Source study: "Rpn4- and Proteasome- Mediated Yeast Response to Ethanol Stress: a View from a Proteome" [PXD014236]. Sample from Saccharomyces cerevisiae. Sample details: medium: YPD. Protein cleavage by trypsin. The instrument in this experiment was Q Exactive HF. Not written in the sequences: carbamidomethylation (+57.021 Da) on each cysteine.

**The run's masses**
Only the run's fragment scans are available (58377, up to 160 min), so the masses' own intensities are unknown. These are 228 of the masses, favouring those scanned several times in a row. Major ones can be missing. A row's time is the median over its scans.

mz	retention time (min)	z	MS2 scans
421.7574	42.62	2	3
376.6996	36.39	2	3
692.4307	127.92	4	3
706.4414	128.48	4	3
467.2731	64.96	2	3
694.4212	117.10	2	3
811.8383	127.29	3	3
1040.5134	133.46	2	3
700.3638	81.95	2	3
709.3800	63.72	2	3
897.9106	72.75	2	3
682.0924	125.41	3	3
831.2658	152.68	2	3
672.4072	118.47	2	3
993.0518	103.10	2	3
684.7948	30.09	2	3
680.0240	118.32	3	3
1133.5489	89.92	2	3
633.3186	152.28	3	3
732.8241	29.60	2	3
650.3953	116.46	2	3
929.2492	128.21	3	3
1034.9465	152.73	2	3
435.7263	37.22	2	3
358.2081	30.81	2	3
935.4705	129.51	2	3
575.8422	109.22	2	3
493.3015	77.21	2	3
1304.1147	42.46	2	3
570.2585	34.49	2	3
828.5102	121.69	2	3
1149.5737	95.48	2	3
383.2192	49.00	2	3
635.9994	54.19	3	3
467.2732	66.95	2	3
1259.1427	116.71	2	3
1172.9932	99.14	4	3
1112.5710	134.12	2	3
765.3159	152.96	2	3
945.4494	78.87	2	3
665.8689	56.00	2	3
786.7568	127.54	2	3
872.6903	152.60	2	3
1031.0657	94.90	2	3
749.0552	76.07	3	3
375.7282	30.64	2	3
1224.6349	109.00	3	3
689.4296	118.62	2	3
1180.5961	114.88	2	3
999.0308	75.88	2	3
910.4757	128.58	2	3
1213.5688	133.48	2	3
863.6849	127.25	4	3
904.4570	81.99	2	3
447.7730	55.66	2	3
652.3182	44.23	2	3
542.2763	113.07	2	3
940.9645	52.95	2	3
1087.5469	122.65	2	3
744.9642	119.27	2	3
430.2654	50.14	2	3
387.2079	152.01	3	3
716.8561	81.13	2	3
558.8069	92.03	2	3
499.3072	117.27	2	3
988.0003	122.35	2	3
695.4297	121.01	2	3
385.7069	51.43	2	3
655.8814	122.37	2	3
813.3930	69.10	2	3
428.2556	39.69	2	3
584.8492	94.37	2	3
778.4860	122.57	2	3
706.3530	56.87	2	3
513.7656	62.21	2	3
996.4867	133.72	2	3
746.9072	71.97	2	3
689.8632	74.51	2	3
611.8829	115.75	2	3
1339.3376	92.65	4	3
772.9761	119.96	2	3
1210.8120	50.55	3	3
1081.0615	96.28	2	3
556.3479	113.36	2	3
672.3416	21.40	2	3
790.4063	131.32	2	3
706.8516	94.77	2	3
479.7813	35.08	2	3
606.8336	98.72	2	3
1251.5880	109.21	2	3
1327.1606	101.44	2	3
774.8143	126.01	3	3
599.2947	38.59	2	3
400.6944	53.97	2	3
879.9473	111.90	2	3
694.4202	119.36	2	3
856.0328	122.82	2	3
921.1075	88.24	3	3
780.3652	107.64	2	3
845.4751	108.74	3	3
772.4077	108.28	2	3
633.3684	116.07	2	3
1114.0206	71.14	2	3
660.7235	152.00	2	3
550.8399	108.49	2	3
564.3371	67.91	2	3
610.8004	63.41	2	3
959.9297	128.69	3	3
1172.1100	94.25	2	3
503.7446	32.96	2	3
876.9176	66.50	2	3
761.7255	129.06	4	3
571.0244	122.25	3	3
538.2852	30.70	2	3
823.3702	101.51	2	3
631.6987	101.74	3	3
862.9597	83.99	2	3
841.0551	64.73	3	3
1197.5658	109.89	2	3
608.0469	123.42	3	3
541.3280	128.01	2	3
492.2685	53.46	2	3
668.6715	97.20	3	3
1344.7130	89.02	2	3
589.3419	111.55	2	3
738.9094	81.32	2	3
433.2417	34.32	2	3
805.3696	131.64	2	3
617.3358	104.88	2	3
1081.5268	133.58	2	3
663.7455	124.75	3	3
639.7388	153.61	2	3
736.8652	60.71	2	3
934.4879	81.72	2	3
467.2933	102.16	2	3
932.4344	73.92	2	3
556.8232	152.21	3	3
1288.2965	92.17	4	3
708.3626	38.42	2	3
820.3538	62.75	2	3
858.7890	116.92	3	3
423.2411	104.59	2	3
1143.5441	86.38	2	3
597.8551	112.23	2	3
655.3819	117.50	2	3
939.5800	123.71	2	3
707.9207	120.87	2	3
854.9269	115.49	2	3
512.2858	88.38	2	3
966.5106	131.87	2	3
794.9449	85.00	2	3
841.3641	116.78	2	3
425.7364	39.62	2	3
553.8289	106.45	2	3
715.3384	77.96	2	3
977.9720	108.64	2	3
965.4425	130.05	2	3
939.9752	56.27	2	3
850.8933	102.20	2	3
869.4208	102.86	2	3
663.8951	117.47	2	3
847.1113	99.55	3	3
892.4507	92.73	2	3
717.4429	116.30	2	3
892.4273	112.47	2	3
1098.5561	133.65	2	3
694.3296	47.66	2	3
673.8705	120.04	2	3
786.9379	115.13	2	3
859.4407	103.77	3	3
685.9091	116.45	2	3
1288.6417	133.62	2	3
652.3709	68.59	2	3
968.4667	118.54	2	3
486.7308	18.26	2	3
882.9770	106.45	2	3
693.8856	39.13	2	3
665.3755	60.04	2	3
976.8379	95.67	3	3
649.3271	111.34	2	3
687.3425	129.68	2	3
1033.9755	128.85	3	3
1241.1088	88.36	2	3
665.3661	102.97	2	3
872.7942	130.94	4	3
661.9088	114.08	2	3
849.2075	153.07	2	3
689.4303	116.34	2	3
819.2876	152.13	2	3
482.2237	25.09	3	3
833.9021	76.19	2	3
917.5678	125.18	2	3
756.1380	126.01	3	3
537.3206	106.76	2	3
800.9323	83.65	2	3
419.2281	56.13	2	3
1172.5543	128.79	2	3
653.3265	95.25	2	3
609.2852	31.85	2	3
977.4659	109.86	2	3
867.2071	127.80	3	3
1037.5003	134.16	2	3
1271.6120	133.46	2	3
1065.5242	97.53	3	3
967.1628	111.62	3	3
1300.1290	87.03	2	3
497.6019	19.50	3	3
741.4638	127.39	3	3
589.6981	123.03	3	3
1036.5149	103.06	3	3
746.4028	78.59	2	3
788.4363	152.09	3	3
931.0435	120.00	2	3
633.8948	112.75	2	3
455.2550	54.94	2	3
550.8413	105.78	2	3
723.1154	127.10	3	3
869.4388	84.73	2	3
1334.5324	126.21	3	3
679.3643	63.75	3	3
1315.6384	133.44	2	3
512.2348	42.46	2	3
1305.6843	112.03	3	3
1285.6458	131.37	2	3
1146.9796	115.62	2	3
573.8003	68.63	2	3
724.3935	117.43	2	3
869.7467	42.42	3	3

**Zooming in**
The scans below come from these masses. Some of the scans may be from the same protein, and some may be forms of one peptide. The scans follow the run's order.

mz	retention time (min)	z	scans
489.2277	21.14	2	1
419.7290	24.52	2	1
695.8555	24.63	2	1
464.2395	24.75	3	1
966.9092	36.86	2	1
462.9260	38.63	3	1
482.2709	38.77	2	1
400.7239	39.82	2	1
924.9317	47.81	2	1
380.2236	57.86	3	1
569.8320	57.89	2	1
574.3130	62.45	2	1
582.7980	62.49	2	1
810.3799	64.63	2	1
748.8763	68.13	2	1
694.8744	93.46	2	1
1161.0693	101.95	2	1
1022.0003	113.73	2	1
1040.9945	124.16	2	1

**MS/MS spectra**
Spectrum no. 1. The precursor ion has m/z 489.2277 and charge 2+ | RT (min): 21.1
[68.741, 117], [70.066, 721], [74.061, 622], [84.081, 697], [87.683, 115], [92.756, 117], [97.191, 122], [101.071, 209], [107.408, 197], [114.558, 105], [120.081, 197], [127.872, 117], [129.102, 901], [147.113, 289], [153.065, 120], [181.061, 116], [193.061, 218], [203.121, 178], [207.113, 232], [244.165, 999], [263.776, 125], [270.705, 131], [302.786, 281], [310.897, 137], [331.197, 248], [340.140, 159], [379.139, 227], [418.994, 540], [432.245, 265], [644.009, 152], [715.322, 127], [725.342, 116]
Fragment matches: no ion series assigned
First choice: unassigned

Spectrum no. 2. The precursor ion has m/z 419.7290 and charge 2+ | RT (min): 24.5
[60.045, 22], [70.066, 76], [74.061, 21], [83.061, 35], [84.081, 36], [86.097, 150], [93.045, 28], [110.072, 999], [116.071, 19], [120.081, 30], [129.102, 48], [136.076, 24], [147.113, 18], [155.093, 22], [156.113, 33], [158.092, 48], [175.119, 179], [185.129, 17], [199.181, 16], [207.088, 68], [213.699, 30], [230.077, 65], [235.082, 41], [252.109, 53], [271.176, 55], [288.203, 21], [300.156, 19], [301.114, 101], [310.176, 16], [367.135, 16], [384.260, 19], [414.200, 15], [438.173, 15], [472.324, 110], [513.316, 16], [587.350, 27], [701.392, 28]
Fragment matches: {"imm. L/I": 86.097, "imm. H": 110.072, "y1-NH3": 158.092, "y1": 175.119, "internal AL": 185.129, "internal ND": 230.077, "b2-NH3": 235.082, "b2": 252.109, "y2-NH3": 271.176, "y2": 288.203, "internal DAL": 300.156, "internal NDA": 301.114, "b3": 367.135, "y3-NH3": 384.260, "internal NDAL": 414.200, "b4": 438.173, "y4": 472.324, "y5": 587.350, "y6": 701.392}
First choice: HNDALLR
Match probability: 99%
Source protein: ADP-ribosylation factor guanine nucleotide-exchange factor SEC7 (SEC7, P11075)

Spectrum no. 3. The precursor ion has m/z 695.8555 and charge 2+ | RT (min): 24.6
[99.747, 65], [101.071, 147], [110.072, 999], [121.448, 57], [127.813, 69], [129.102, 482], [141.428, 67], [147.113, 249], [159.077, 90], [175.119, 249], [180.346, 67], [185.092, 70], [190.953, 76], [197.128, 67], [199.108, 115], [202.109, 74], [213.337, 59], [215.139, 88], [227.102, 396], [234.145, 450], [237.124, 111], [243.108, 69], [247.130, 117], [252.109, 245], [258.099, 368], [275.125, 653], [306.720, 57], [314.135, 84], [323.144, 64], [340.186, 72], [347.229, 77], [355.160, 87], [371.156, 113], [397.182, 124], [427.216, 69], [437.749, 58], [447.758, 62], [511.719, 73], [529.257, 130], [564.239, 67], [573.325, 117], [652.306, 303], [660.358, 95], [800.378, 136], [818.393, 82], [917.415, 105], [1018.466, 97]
Fragment matches: {"imm. Q": 101.071, "imm. H": 110.072, "y1-H2O": 129.102, "y1": 147.113, "internal SP": 185.092, "internal TL-H2O": 197.128, "internal PE-CO": 199.108, "internal TL": 215.139, "internal PE": 227.102, "y2": 234.145, "internal NQ": 243.108, "a2": 247.130, "internal HN": 252.109, "b2": 275.125, "internal SPE": 314.135, "internal PEI": 340.186, "y3": 347.229, "b3-H2O": 371.156, "internal LSPE": 427.216, "y8++": 437.749, "y5": 573.325, "y6": 660.358, "b7-H2O": 800.378, "b7": 818.393}
First choice: HHNQTLSPEISK
Match probability: 99%
Source protein: ADP-ribosylation factor guanine nucleotide-exchange factor SEC7 (SEC7, P11075)

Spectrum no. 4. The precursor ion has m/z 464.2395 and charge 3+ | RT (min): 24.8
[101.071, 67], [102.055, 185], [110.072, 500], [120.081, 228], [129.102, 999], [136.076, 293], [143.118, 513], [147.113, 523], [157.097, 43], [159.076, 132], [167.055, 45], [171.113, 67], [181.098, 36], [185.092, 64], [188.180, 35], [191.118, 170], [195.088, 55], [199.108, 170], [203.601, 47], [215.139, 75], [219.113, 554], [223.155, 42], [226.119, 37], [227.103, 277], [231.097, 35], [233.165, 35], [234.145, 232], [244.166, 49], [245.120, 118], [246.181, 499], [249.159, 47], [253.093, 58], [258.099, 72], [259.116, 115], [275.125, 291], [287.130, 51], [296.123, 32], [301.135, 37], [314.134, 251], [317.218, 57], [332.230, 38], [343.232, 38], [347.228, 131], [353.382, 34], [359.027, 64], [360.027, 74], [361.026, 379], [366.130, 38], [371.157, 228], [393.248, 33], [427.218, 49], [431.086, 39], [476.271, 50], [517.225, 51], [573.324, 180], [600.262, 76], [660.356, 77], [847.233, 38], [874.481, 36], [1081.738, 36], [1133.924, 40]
Same neutral mass as scan 3, in a different charge state and at about the same time. Recurring here: that scan's b2, y1, y2, y3, y5 and y6.
Fragment matches: {"imm. Q": 101.071, "imm. E": 102.055, "imm. H": 110.072, "y1-H2O": 129.102, "y1": 147.113, "b3++": 195.088, "y2": 234.145, "b4++": 259.116, "b2": 275.125, "internal SPE-H2O": 296.123, "internal SPE": 314.134, "y3": 347.228, "b3-H2O": 371.157, "internal LSPE": 427.218, "y4": 476.271, "b4": 517.225, "y5": 573.324, "b5-H2O": 600.262, "y6": 660.356, "y8": 874.481}
First choice: HHNQTLSPEISK
Match probability: 99%
Source protein: ADP-ribosylation factor guanine nucleotide-exchange factor SEC7 (SEC7, P11075)

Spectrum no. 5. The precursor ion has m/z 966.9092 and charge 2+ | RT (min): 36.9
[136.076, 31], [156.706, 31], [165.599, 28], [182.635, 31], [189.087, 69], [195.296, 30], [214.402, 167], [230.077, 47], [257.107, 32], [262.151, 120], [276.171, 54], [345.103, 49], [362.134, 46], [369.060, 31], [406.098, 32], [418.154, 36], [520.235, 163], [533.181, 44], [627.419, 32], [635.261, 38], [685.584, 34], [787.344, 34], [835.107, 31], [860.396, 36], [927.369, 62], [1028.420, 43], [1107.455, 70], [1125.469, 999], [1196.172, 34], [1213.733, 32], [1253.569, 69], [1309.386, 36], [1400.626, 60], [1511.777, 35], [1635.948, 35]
Fragment matches: {"imm. Y": 136.076, "b2": 189.087, "internal ND": 230.077, "y2": 262.151, "internal FK": 276.171, "internal NDD": 345.103, "b4": 418.154, "y4": 520.235, "b5": 533.181, "y5": 635.261, "y7": 927.369, "y8": 1028.420, "y9-H2O": 1107.455, "y9": 1125.469, "y10": 1253.569, "y11": 1400.626}
First choice: TSNDDFKPTYEDEESR
Match probability: 99%
Source protein: ADP-ribosylation factor guanine nucleotide-exchange factor SEC7 (SEC7, P11075)

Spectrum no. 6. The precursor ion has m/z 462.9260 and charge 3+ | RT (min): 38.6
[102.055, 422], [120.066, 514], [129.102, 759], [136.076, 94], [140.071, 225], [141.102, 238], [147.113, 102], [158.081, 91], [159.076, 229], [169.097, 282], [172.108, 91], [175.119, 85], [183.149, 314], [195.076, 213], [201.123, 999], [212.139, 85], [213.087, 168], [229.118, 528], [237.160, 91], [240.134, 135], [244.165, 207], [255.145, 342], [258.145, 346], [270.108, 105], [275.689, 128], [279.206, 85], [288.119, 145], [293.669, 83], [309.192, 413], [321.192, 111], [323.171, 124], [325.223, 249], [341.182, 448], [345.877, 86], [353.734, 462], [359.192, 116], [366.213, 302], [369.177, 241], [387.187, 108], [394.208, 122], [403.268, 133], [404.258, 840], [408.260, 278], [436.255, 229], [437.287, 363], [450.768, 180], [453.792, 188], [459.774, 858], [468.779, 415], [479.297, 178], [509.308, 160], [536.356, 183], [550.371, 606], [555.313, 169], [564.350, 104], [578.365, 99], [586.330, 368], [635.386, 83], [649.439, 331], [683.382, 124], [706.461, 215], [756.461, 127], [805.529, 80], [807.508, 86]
Fragment matches: no ion series assigned
First choice: no reliable match

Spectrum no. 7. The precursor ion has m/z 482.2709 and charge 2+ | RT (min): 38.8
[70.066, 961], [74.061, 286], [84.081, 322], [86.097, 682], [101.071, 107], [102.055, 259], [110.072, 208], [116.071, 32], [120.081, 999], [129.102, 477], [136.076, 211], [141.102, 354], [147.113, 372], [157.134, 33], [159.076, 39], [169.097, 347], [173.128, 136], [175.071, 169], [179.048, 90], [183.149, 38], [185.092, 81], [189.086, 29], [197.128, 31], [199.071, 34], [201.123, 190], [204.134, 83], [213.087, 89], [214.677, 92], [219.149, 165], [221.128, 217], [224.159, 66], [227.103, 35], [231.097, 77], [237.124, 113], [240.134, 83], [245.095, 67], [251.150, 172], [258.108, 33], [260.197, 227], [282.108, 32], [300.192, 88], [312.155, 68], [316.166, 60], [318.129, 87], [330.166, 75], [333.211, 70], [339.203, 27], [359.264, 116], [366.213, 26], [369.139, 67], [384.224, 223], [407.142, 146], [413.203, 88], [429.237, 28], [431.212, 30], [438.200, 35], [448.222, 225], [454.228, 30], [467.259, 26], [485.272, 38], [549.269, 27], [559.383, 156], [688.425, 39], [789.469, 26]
Fragment matches: {"imm. T": 74.061, "imm. K-NH3": 84.081, "imm. L/I": 86.097, "imm. E": 102.055, "y1-H2O": 129.102, "y1": 147.113, "b2": 175.071, "b3-H2O": 258.108, "y2": 260.197, "y3": 359.264, "y5": 559.383, "y6": 688.425, "y7": 789.469}
First choice: SSTESIVLK
Match probability: 99%
Source protein: ADP-ribosylation factor guanine nucleotide-exchange factor SEC7 (SEC7, P11075)

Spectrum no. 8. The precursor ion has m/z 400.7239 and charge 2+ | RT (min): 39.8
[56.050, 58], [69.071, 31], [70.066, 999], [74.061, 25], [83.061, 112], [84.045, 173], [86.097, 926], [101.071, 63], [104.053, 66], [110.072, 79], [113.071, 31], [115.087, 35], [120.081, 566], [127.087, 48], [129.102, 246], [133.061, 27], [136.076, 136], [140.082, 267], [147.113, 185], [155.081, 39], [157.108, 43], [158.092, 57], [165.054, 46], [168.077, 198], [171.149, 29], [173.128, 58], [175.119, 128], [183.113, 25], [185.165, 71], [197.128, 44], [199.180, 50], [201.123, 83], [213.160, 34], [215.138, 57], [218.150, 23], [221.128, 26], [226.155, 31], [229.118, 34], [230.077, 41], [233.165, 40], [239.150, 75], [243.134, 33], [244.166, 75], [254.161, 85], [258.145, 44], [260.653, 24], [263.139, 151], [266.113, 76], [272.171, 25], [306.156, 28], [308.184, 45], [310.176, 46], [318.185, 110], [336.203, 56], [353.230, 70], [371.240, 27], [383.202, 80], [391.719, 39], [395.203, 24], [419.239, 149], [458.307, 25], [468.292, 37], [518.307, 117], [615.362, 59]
Fragment matches: {"imm. P": 70.066, "imm. Q-NH3": 84.045, "a1": 101.071, "imm. F": 120.081, "a2": 158.092, "b2-H2O": 168.077, "b5-H2O++": 260.653, "y2": 263.139, "b3-NH3": 266.113, "y5++": 308.184, "b6++": 318.185, "internal PVR": 353.230, "p-H2O++": 391.719, "y3": 419.239, "y4": 518.307, "y5": 615.362}
First choice: QGPVRPF
Match probability: 95%
Source protein: Dolichyl-phosphate-mannose--protein mannosyltransferase 1 (PMT1, P33775)

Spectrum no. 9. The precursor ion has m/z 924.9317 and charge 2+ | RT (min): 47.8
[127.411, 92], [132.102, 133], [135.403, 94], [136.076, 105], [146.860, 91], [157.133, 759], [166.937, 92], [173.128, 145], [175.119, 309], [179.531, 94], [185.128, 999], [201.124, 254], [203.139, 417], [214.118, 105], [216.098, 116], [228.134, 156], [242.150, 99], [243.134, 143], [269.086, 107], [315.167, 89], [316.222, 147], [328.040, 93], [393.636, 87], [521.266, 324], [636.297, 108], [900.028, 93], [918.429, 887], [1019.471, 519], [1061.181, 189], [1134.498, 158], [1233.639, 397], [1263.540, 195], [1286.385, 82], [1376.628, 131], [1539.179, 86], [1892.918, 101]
Fragment matches: {"y1": 175.119, "internal SLN": 315.167, "y5": 521.266, "y6": 636.297, "y9": 918.429, "y10": 1019.471, "y11": 1134.498, "y12": 1263.540, "y13": 1376.628}
First choice: ASSLNLEDTPANDSSATR
Match probability: 90%
Source protein: DNA-directed RNA polymerases I, II, and III subunit RPABC3 (RPB8, P20436)

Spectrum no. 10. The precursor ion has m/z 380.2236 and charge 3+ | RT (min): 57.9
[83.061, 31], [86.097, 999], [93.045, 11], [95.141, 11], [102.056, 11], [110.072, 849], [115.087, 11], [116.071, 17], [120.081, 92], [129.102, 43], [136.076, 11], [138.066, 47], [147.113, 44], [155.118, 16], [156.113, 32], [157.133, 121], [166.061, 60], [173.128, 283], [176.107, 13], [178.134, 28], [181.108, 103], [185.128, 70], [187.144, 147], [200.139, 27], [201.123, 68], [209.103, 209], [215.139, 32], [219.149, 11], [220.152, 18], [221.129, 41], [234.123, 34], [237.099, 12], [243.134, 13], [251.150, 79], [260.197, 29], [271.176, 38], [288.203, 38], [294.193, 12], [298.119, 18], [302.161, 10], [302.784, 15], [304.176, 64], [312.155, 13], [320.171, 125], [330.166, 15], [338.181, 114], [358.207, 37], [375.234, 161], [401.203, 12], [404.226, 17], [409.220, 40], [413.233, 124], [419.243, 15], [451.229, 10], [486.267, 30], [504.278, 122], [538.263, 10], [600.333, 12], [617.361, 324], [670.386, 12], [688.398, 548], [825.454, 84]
Fragment matches: {"imm. L/I": 86.097, "imm. E": 102.056, "imm. H": 110.072, "internal AL-CO": 157.133, "a2": 173.128, "internal HA-CO": 181.108, "internal AL": 185.128, "b2": 201.123, "internal HA": 209.103, "internal LE-CO": 215.139, "internal LE": 243.134, "internal LH": 251.150, "y2-NH3": 271.176, "y2": 288.203, "internal LES-H2O": 312.155, "internal SLH-H2O": 320.171, "internal LES": 330.166, "internal SLH": 338.181, "y3-NH3": 358.207, "y3": 375.234, "internal ALES": 401.203, "y7-H2O++": 404.226, "internal SLHA": 409.220, "y7++": 413.233, "internal HALE": 451.229, "y4-H2O": 486.267, "y4": 504.278, "y5-NH3": 600.333, "y5": 617.361, "y6-H2O": 670.386, "y6": 688.398, "y7": 825.454}
First choice: LSLHALESLR
Match probability: 99%
Source protein: ADP-ribosylation factor guanine nucleotide-exchange factor SEC7 (SEC7, P11075)

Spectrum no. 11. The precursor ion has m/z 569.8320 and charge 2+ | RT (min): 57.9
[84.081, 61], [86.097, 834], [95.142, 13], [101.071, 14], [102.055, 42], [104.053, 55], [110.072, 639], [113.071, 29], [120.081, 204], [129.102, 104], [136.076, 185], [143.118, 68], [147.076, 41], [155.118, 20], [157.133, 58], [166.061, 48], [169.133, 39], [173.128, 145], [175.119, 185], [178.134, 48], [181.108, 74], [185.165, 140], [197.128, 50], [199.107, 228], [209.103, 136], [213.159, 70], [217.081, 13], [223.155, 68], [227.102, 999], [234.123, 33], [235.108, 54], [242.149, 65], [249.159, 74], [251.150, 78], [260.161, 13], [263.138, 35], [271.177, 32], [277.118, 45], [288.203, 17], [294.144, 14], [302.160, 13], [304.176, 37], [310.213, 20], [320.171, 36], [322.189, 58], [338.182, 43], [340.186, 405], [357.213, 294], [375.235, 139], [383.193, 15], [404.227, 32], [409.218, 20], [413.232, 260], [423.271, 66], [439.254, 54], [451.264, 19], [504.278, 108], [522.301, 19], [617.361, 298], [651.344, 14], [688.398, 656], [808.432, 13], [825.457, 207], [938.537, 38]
Same neutral mass as scan 10, in a different charge state and at about the same time. The peaks in common include that scan's y2, y3, y4, y5, y6, y7 and y7++.
Fragment matches: {"imm. L/I": 86.097, "imm. E": 102.055, "imm. H": 110.072, "a2": 173.128, "y1": 175.119, "internal HA-CO": 181.108, "internal HA": 209.103, "internal ES": 217.081, "internal LH-CO": 223.155, "internal LH": 251.150, "y2-NH3": 271.177, "y2": 288.203, "internal SLH-H2O": 320.171, "internal LHA": 322.189, "internal SLH": 338.182, "y3": 375.235, "y7-H2O++": 404.227, "internal SLHA": 409.218, "y7++": 413.232, "a4": 423.271, "b4": 451.264, "y4": 504.278, "b5": 522.301, "y5": 617.361, "y6": 688.398, "y7-NH3": 808.432, "y7": 825.457, "y8": 938.537}
First choice: LSLHALESLR
Match probability: 99%
Source protein: ADP-ribosylation factor guanine nucleotide-exchange factor SEC7 (SEC7, P11075)

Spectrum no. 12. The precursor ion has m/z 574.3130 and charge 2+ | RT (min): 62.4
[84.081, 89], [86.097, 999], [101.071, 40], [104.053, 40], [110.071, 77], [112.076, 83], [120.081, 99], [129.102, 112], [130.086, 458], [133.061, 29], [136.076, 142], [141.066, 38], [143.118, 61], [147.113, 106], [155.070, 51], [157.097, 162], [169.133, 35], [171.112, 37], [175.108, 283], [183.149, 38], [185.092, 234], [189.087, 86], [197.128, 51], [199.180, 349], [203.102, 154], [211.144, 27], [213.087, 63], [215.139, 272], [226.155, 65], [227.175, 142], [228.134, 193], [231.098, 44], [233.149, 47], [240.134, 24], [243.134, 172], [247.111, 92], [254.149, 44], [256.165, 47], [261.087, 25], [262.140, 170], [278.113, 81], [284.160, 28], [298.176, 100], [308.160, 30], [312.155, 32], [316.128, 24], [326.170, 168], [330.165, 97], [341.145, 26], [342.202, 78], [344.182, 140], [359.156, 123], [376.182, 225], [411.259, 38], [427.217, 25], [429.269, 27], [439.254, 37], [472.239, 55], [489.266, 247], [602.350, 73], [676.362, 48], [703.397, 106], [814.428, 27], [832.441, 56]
Fragment matches: {"imm. K-NH3": 84.081, "imm. L/I": 86.097, "y1-H2O": 129.102, "y1-NH3": 130.086, "y1": 147.113, "a2": 175.108, "b2-H2O": 185.092, "internal TL-H2O": 197.128, "internal IL-CO": 199.180, "b2": 203.102, "internal ET-H2O": 213.087, "internal TL": 215.139, "internal IL": 227.175, "internal LN": 228.134, "internal ET": 231.098, "internal LE": 243.134, "y2": 262.140, "b3-H2O": 298.176, "internal TLE-H2O": 326.170, "internal TLE": 344.182, "y3-NH3": 359.156, "y3": 376.182, "b4-H2O": 427.217, "y4-NH3": 472.239, "y4": 489.266, "y5": 602.350, "y6": 703.397, "y7-H2O": 814.428, "y7": 832.441}
First choice: TTLETILNDK
Match probability: 99%
Source protein: ADP-ribosylation factor guanine nucleotide-exchange factor SEC7 (SEC7, P11075)

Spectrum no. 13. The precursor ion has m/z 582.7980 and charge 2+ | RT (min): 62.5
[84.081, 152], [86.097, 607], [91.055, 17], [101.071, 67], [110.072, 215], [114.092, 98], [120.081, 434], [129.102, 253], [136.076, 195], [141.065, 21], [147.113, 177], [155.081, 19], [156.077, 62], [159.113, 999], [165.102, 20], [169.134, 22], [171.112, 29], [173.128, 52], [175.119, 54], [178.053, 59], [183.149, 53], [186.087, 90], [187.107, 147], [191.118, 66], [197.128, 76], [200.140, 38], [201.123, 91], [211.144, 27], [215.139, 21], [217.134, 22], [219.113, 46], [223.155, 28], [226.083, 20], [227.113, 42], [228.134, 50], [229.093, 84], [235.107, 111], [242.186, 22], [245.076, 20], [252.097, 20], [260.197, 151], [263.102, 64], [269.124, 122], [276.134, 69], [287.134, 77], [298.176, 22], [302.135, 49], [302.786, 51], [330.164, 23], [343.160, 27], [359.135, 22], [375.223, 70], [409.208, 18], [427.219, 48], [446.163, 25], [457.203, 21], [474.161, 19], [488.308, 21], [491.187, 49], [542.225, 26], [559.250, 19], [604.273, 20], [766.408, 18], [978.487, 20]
Fragment matches: {"imm. K-NH3": 84.081, "imm. L/I": 86.097, "imm. F": 120.081, "y1-H2O": 129.102, "y1": 147.113, "a2": 159.113, "b2": 187.107, "internal NI-CO": 200.140, "internal NI": 228.134, "internal NN": 229.093, "internal DF-CO": 235.107, "y2-H2O": 242.186, "y2": 260.197, "internal DF": 263.102, "b3": 302.135, "internal NID": 343.160, "y3": 375.223, "internal NNID": 457.203, "y4": 488.308, "internal DFNN": 491.187, "y8": 978.487}
First choice: SVDFNNIDLK
Match probability: 80%
Other candidates: other - 20%
Source protein: Ubiquitin fusion degradation protein 4 (UFD4, P33202), if the peptide is right

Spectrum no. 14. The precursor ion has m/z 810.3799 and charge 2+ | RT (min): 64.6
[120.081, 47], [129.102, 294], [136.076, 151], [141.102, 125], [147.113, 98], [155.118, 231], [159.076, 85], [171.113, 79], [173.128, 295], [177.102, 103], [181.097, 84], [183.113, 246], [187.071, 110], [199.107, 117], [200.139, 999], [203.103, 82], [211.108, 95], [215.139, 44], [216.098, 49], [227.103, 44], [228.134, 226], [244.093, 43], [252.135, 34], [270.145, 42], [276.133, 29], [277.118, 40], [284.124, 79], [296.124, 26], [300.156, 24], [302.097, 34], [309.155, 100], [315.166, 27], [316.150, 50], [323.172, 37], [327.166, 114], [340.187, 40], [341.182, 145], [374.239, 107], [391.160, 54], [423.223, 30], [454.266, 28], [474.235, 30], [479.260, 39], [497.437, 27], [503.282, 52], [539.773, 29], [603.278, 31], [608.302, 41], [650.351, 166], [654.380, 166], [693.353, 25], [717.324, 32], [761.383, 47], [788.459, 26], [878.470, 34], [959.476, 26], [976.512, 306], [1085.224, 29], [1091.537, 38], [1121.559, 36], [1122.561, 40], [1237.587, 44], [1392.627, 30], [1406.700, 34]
Fragment matches: {"imm. F": 120.081, "y1-H2O": 129.102, "y1": 147.113, "a2": 200.139, "b2-NH3": 211.108, "b2": 228.134, "internal IDA": 300.156, "internal DAD": 302.097, "internal PTQ-H2O": 309.155, "a3": 315.166, "internal PTQ": 327.166, "y3": 374.239, "internal FEN": 391.160, "internal PTQF": 474.235, "y4": 503.282, "internal PTQFE": 603.278, "y5": 650.351, "internal PTQFEN": 717.324, "y6-NH3": 761.383, "y8-NH3": 959.476, "y8": 976.512, "y9": 1091.537, "y12": 1392.627}
First choice: NIDADDPTQFENLK
Match probability: 99%
Source protein: ADP-ribosylation factor guanine nucleotide-exchange factor SEC7 (SEC7, P11075)

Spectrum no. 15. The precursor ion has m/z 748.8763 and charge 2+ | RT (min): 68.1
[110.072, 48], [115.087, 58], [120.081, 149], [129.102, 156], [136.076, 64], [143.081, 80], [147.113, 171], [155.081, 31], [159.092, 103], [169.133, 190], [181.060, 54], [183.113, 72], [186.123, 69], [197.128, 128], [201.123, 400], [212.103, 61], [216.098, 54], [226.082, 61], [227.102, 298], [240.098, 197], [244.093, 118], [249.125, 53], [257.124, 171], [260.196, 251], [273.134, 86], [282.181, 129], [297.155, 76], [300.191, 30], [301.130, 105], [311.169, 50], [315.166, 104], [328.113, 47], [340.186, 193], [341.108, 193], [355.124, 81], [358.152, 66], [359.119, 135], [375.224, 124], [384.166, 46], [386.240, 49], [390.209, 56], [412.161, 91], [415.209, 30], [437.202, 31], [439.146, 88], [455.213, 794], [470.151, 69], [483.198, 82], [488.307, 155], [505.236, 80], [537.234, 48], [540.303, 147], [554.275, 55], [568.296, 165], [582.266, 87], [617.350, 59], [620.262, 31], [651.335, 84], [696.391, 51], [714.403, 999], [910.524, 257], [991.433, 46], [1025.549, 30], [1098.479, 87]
Fragment matches: {"y1-H2O": 129.102, "y1": 147.113, "a2": 201.123, "y2": 260.196, "internal DDP": 328.113, "internal PEL": 340.186, "internal QDD": 359.119, "y3": 375.224, "internal PELD": 455.213, "y4": 488.307, "internal PELDI": 568.296, "y5": 617.350, "internal PVPELD": 651.335, "y6-H2O": 696.391, "y6": 714.403, "y8": 910.524, "b9-H2O": 991.433, "y9": 1025.549}
First choice: VEQDDPVPELDIK
Match probability: 99%
Source protein: Dolichyl-phosphate-mannose--protein mannosyltransferase 1 (PMT1, P33775)

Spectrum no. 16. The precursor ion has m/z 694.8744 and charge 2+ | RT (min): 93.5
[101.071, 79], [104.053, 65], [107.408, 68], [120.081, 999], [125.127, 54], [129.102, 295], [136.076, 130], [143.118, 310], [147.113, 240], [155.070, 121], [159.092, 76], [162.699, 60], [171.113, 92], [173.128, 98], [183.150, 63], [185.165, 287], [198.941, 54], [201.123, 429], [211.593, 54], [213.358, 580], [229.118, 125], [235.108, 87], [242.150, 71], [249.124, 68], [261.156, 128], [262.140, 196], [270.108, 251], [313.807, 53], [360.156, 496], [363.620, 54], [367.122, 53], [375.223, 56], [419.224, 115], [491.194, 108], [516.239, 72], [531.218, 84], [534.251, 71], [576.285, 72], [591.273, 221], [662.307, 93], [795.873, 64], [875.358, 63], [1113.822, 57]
Fragment matches: no ion series assigned
First choice: no reliable match

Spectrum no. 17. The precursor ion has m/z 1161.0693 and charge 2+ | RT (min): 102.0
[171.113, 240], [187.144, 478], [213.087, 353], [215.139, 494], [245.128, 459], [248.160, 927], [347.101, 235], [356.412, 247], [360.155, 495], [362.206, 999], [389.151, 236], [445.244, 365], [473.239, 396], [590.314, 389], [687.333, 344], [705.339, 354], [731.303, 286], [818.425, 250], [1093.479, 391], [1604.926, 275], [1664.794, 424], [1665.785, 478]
Fragment matches: {"internal LG": 171.113, "a2": 187.144, "internal PD": 213.087, "b2": 215.139, "y2": 248.160, "internal PDF": 360.155, "internal DCI": 389.151, "internal PDFI": 473.239, "y5": 590.314, "y6-H2O": 687.333, "y6": 705.339, "y7": 818.425, "y9": 1093.479, "y14": 1664.794, "y14 M+1": 1665.785}
First choice: LTLGNGTPDFIVDCIDNIDTK
Match probability: 90%
Source protein: tRNA threonylcarbamoyladenosine dehydratase 2 (TCD2, P36101)

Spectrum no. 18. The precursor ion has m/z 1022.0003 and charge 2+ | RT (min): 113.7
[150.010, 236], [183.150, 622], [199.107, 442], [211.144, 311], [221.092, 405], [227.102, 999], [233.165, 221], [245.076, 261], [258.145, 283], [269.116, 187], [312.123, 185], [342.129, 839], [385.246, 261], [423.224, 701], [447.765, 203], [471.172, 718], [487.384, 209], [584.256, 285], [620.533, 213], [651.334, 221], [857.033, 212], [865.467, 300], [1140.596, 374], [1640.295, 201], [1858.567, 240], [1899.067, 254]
Fragment matches: {"b2": 221.092, "y2-H2O": 258.145, "internal PED": 342.129, "y3": 423.224, "internal PEDE": 471.172, "internal PEDEL": 584.256, "y5": 651.334, "y7": 865.467, "y9": 1140.596}
First choice: YGVPEDELFQTIDLFEK
Match probability: 90%
Source protein: Transgelin (SCP1, Q08873)

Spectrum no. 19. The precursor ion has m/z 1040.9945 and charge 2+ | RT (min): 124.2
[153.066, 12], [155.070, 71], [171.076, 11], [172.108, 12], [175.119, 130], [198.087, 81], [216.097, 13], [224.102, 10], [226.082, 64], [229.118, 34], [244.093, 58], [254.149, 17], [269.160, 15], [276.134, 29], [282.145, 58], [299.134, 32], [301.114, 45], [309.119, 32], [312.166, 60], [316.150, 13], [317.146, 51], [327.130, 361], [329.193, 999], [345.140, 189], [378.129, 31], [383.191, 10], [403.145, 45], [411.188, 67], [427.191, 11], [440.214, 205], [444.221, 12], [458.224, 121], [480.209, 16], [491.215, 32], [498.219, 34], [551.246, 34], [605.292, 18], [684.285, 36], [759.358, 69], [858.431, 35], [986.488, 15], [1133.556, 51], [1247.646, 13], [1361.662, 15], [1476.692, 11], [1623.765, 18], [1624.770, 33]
Fragment matches: {"y1": 175.119, "a2": 216.097, "b2-H2O": 226.082, "internal DI": 229.118, "b2": 244.093, "internal FQ": 276.134, "y3-NH3": 312.166, "internal VSE": 316.150, "a3": 317.146, "b3-H2O": 327.130, "y3": 329.193, "b3": 345.140, "internal FDD": 378.129, "y4-NH3": 427.191, "b4-H2O": 440.214, "y4": 444.221, "b4": 458.224, "internal LFDD": 491.215, "b5": 605.292, "y7": 759.358, "y8": 858.431, "y9": 986.488, "y10": 1133.556, "y12": 1361.662, "y13": 1476.692, "y14": 1623.765, "y14 M+1": 1624.770}
First choice: [+42.0106]-SNTLFDDIFQVSEVDPGR
Match probability: 99%
Source protein: DNA-directed RNA polymerases I, II, and III subunit RPABC3 (RPB8, P20436)

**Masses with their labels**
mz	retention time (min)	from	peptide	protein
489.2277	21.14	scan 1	unknown	-
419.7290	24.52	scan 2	HNDALLR	SEC7
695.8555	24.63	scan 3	HHNQTLSPEISK	SEC7
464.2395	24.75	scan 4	HHNQTLSPEISK	SEC7
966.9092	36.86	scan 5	TSNDDFKPTYEDEESR	SEC7
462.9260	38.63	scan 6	unknown	-
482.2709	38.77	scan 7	SSTESIVLK	SEC7
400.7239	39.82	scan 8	QGPVRPF	PMT1
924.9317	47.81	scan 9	ASSLNLEDTPANDSSATR	RPB8
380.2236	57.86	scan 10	LSLHALESLR	SEC7
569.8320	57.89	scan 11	LSLHALESLR	SEC7
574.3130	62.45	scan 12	TTLETILNDK	SEC7
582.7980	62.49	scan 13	SVDFNNIDLK (uncertain)	UFD4, if the peptide is right
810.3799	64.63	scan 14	NIDADDPTQFENLK	SEC7
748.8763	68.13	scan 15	VEQDDPVPELDIK	PMT1
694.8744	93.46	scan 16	unknown	-
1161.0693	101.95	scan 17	LTLGNGTPDFIVDCIDNIDTK	TCD2
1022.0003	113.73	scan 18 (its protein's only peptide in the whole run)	YGVPEDELFQTIDLFEK	SCP1 (rests on one peptide)
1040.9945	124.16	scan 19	[+42.0106]-SNTLFDDIFQVSEVDPGR	RPB8

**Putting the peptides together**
- Scans 2, 3, 4, 5, 7, 10, 11, 12 and 14: 7 peptides of ADP-ribosylation factor guanine nucleotide-exchange factor SEC7 (SEC7, P11075). These scans cover residues 229-238, 791-806, 812-825, 1249-1260, 1437-1445, 1488-1497 and 1520-1526 of its 2009 residues.
- Scans 8 and 15: 2 peptides of Dolichyl-phosphate-mannose--protein mannosyltransferase 1 (PMT1, P33775). These scans cover residues 10-29 of its 817 residues.
- Scans 9 and 19: 2 peptides of DNA-directed RNA polymerases I, II, and III subunit RPABC3 (RPB8, P20436). These scans cover residues 2-19 and 60-77 of its 146 residues.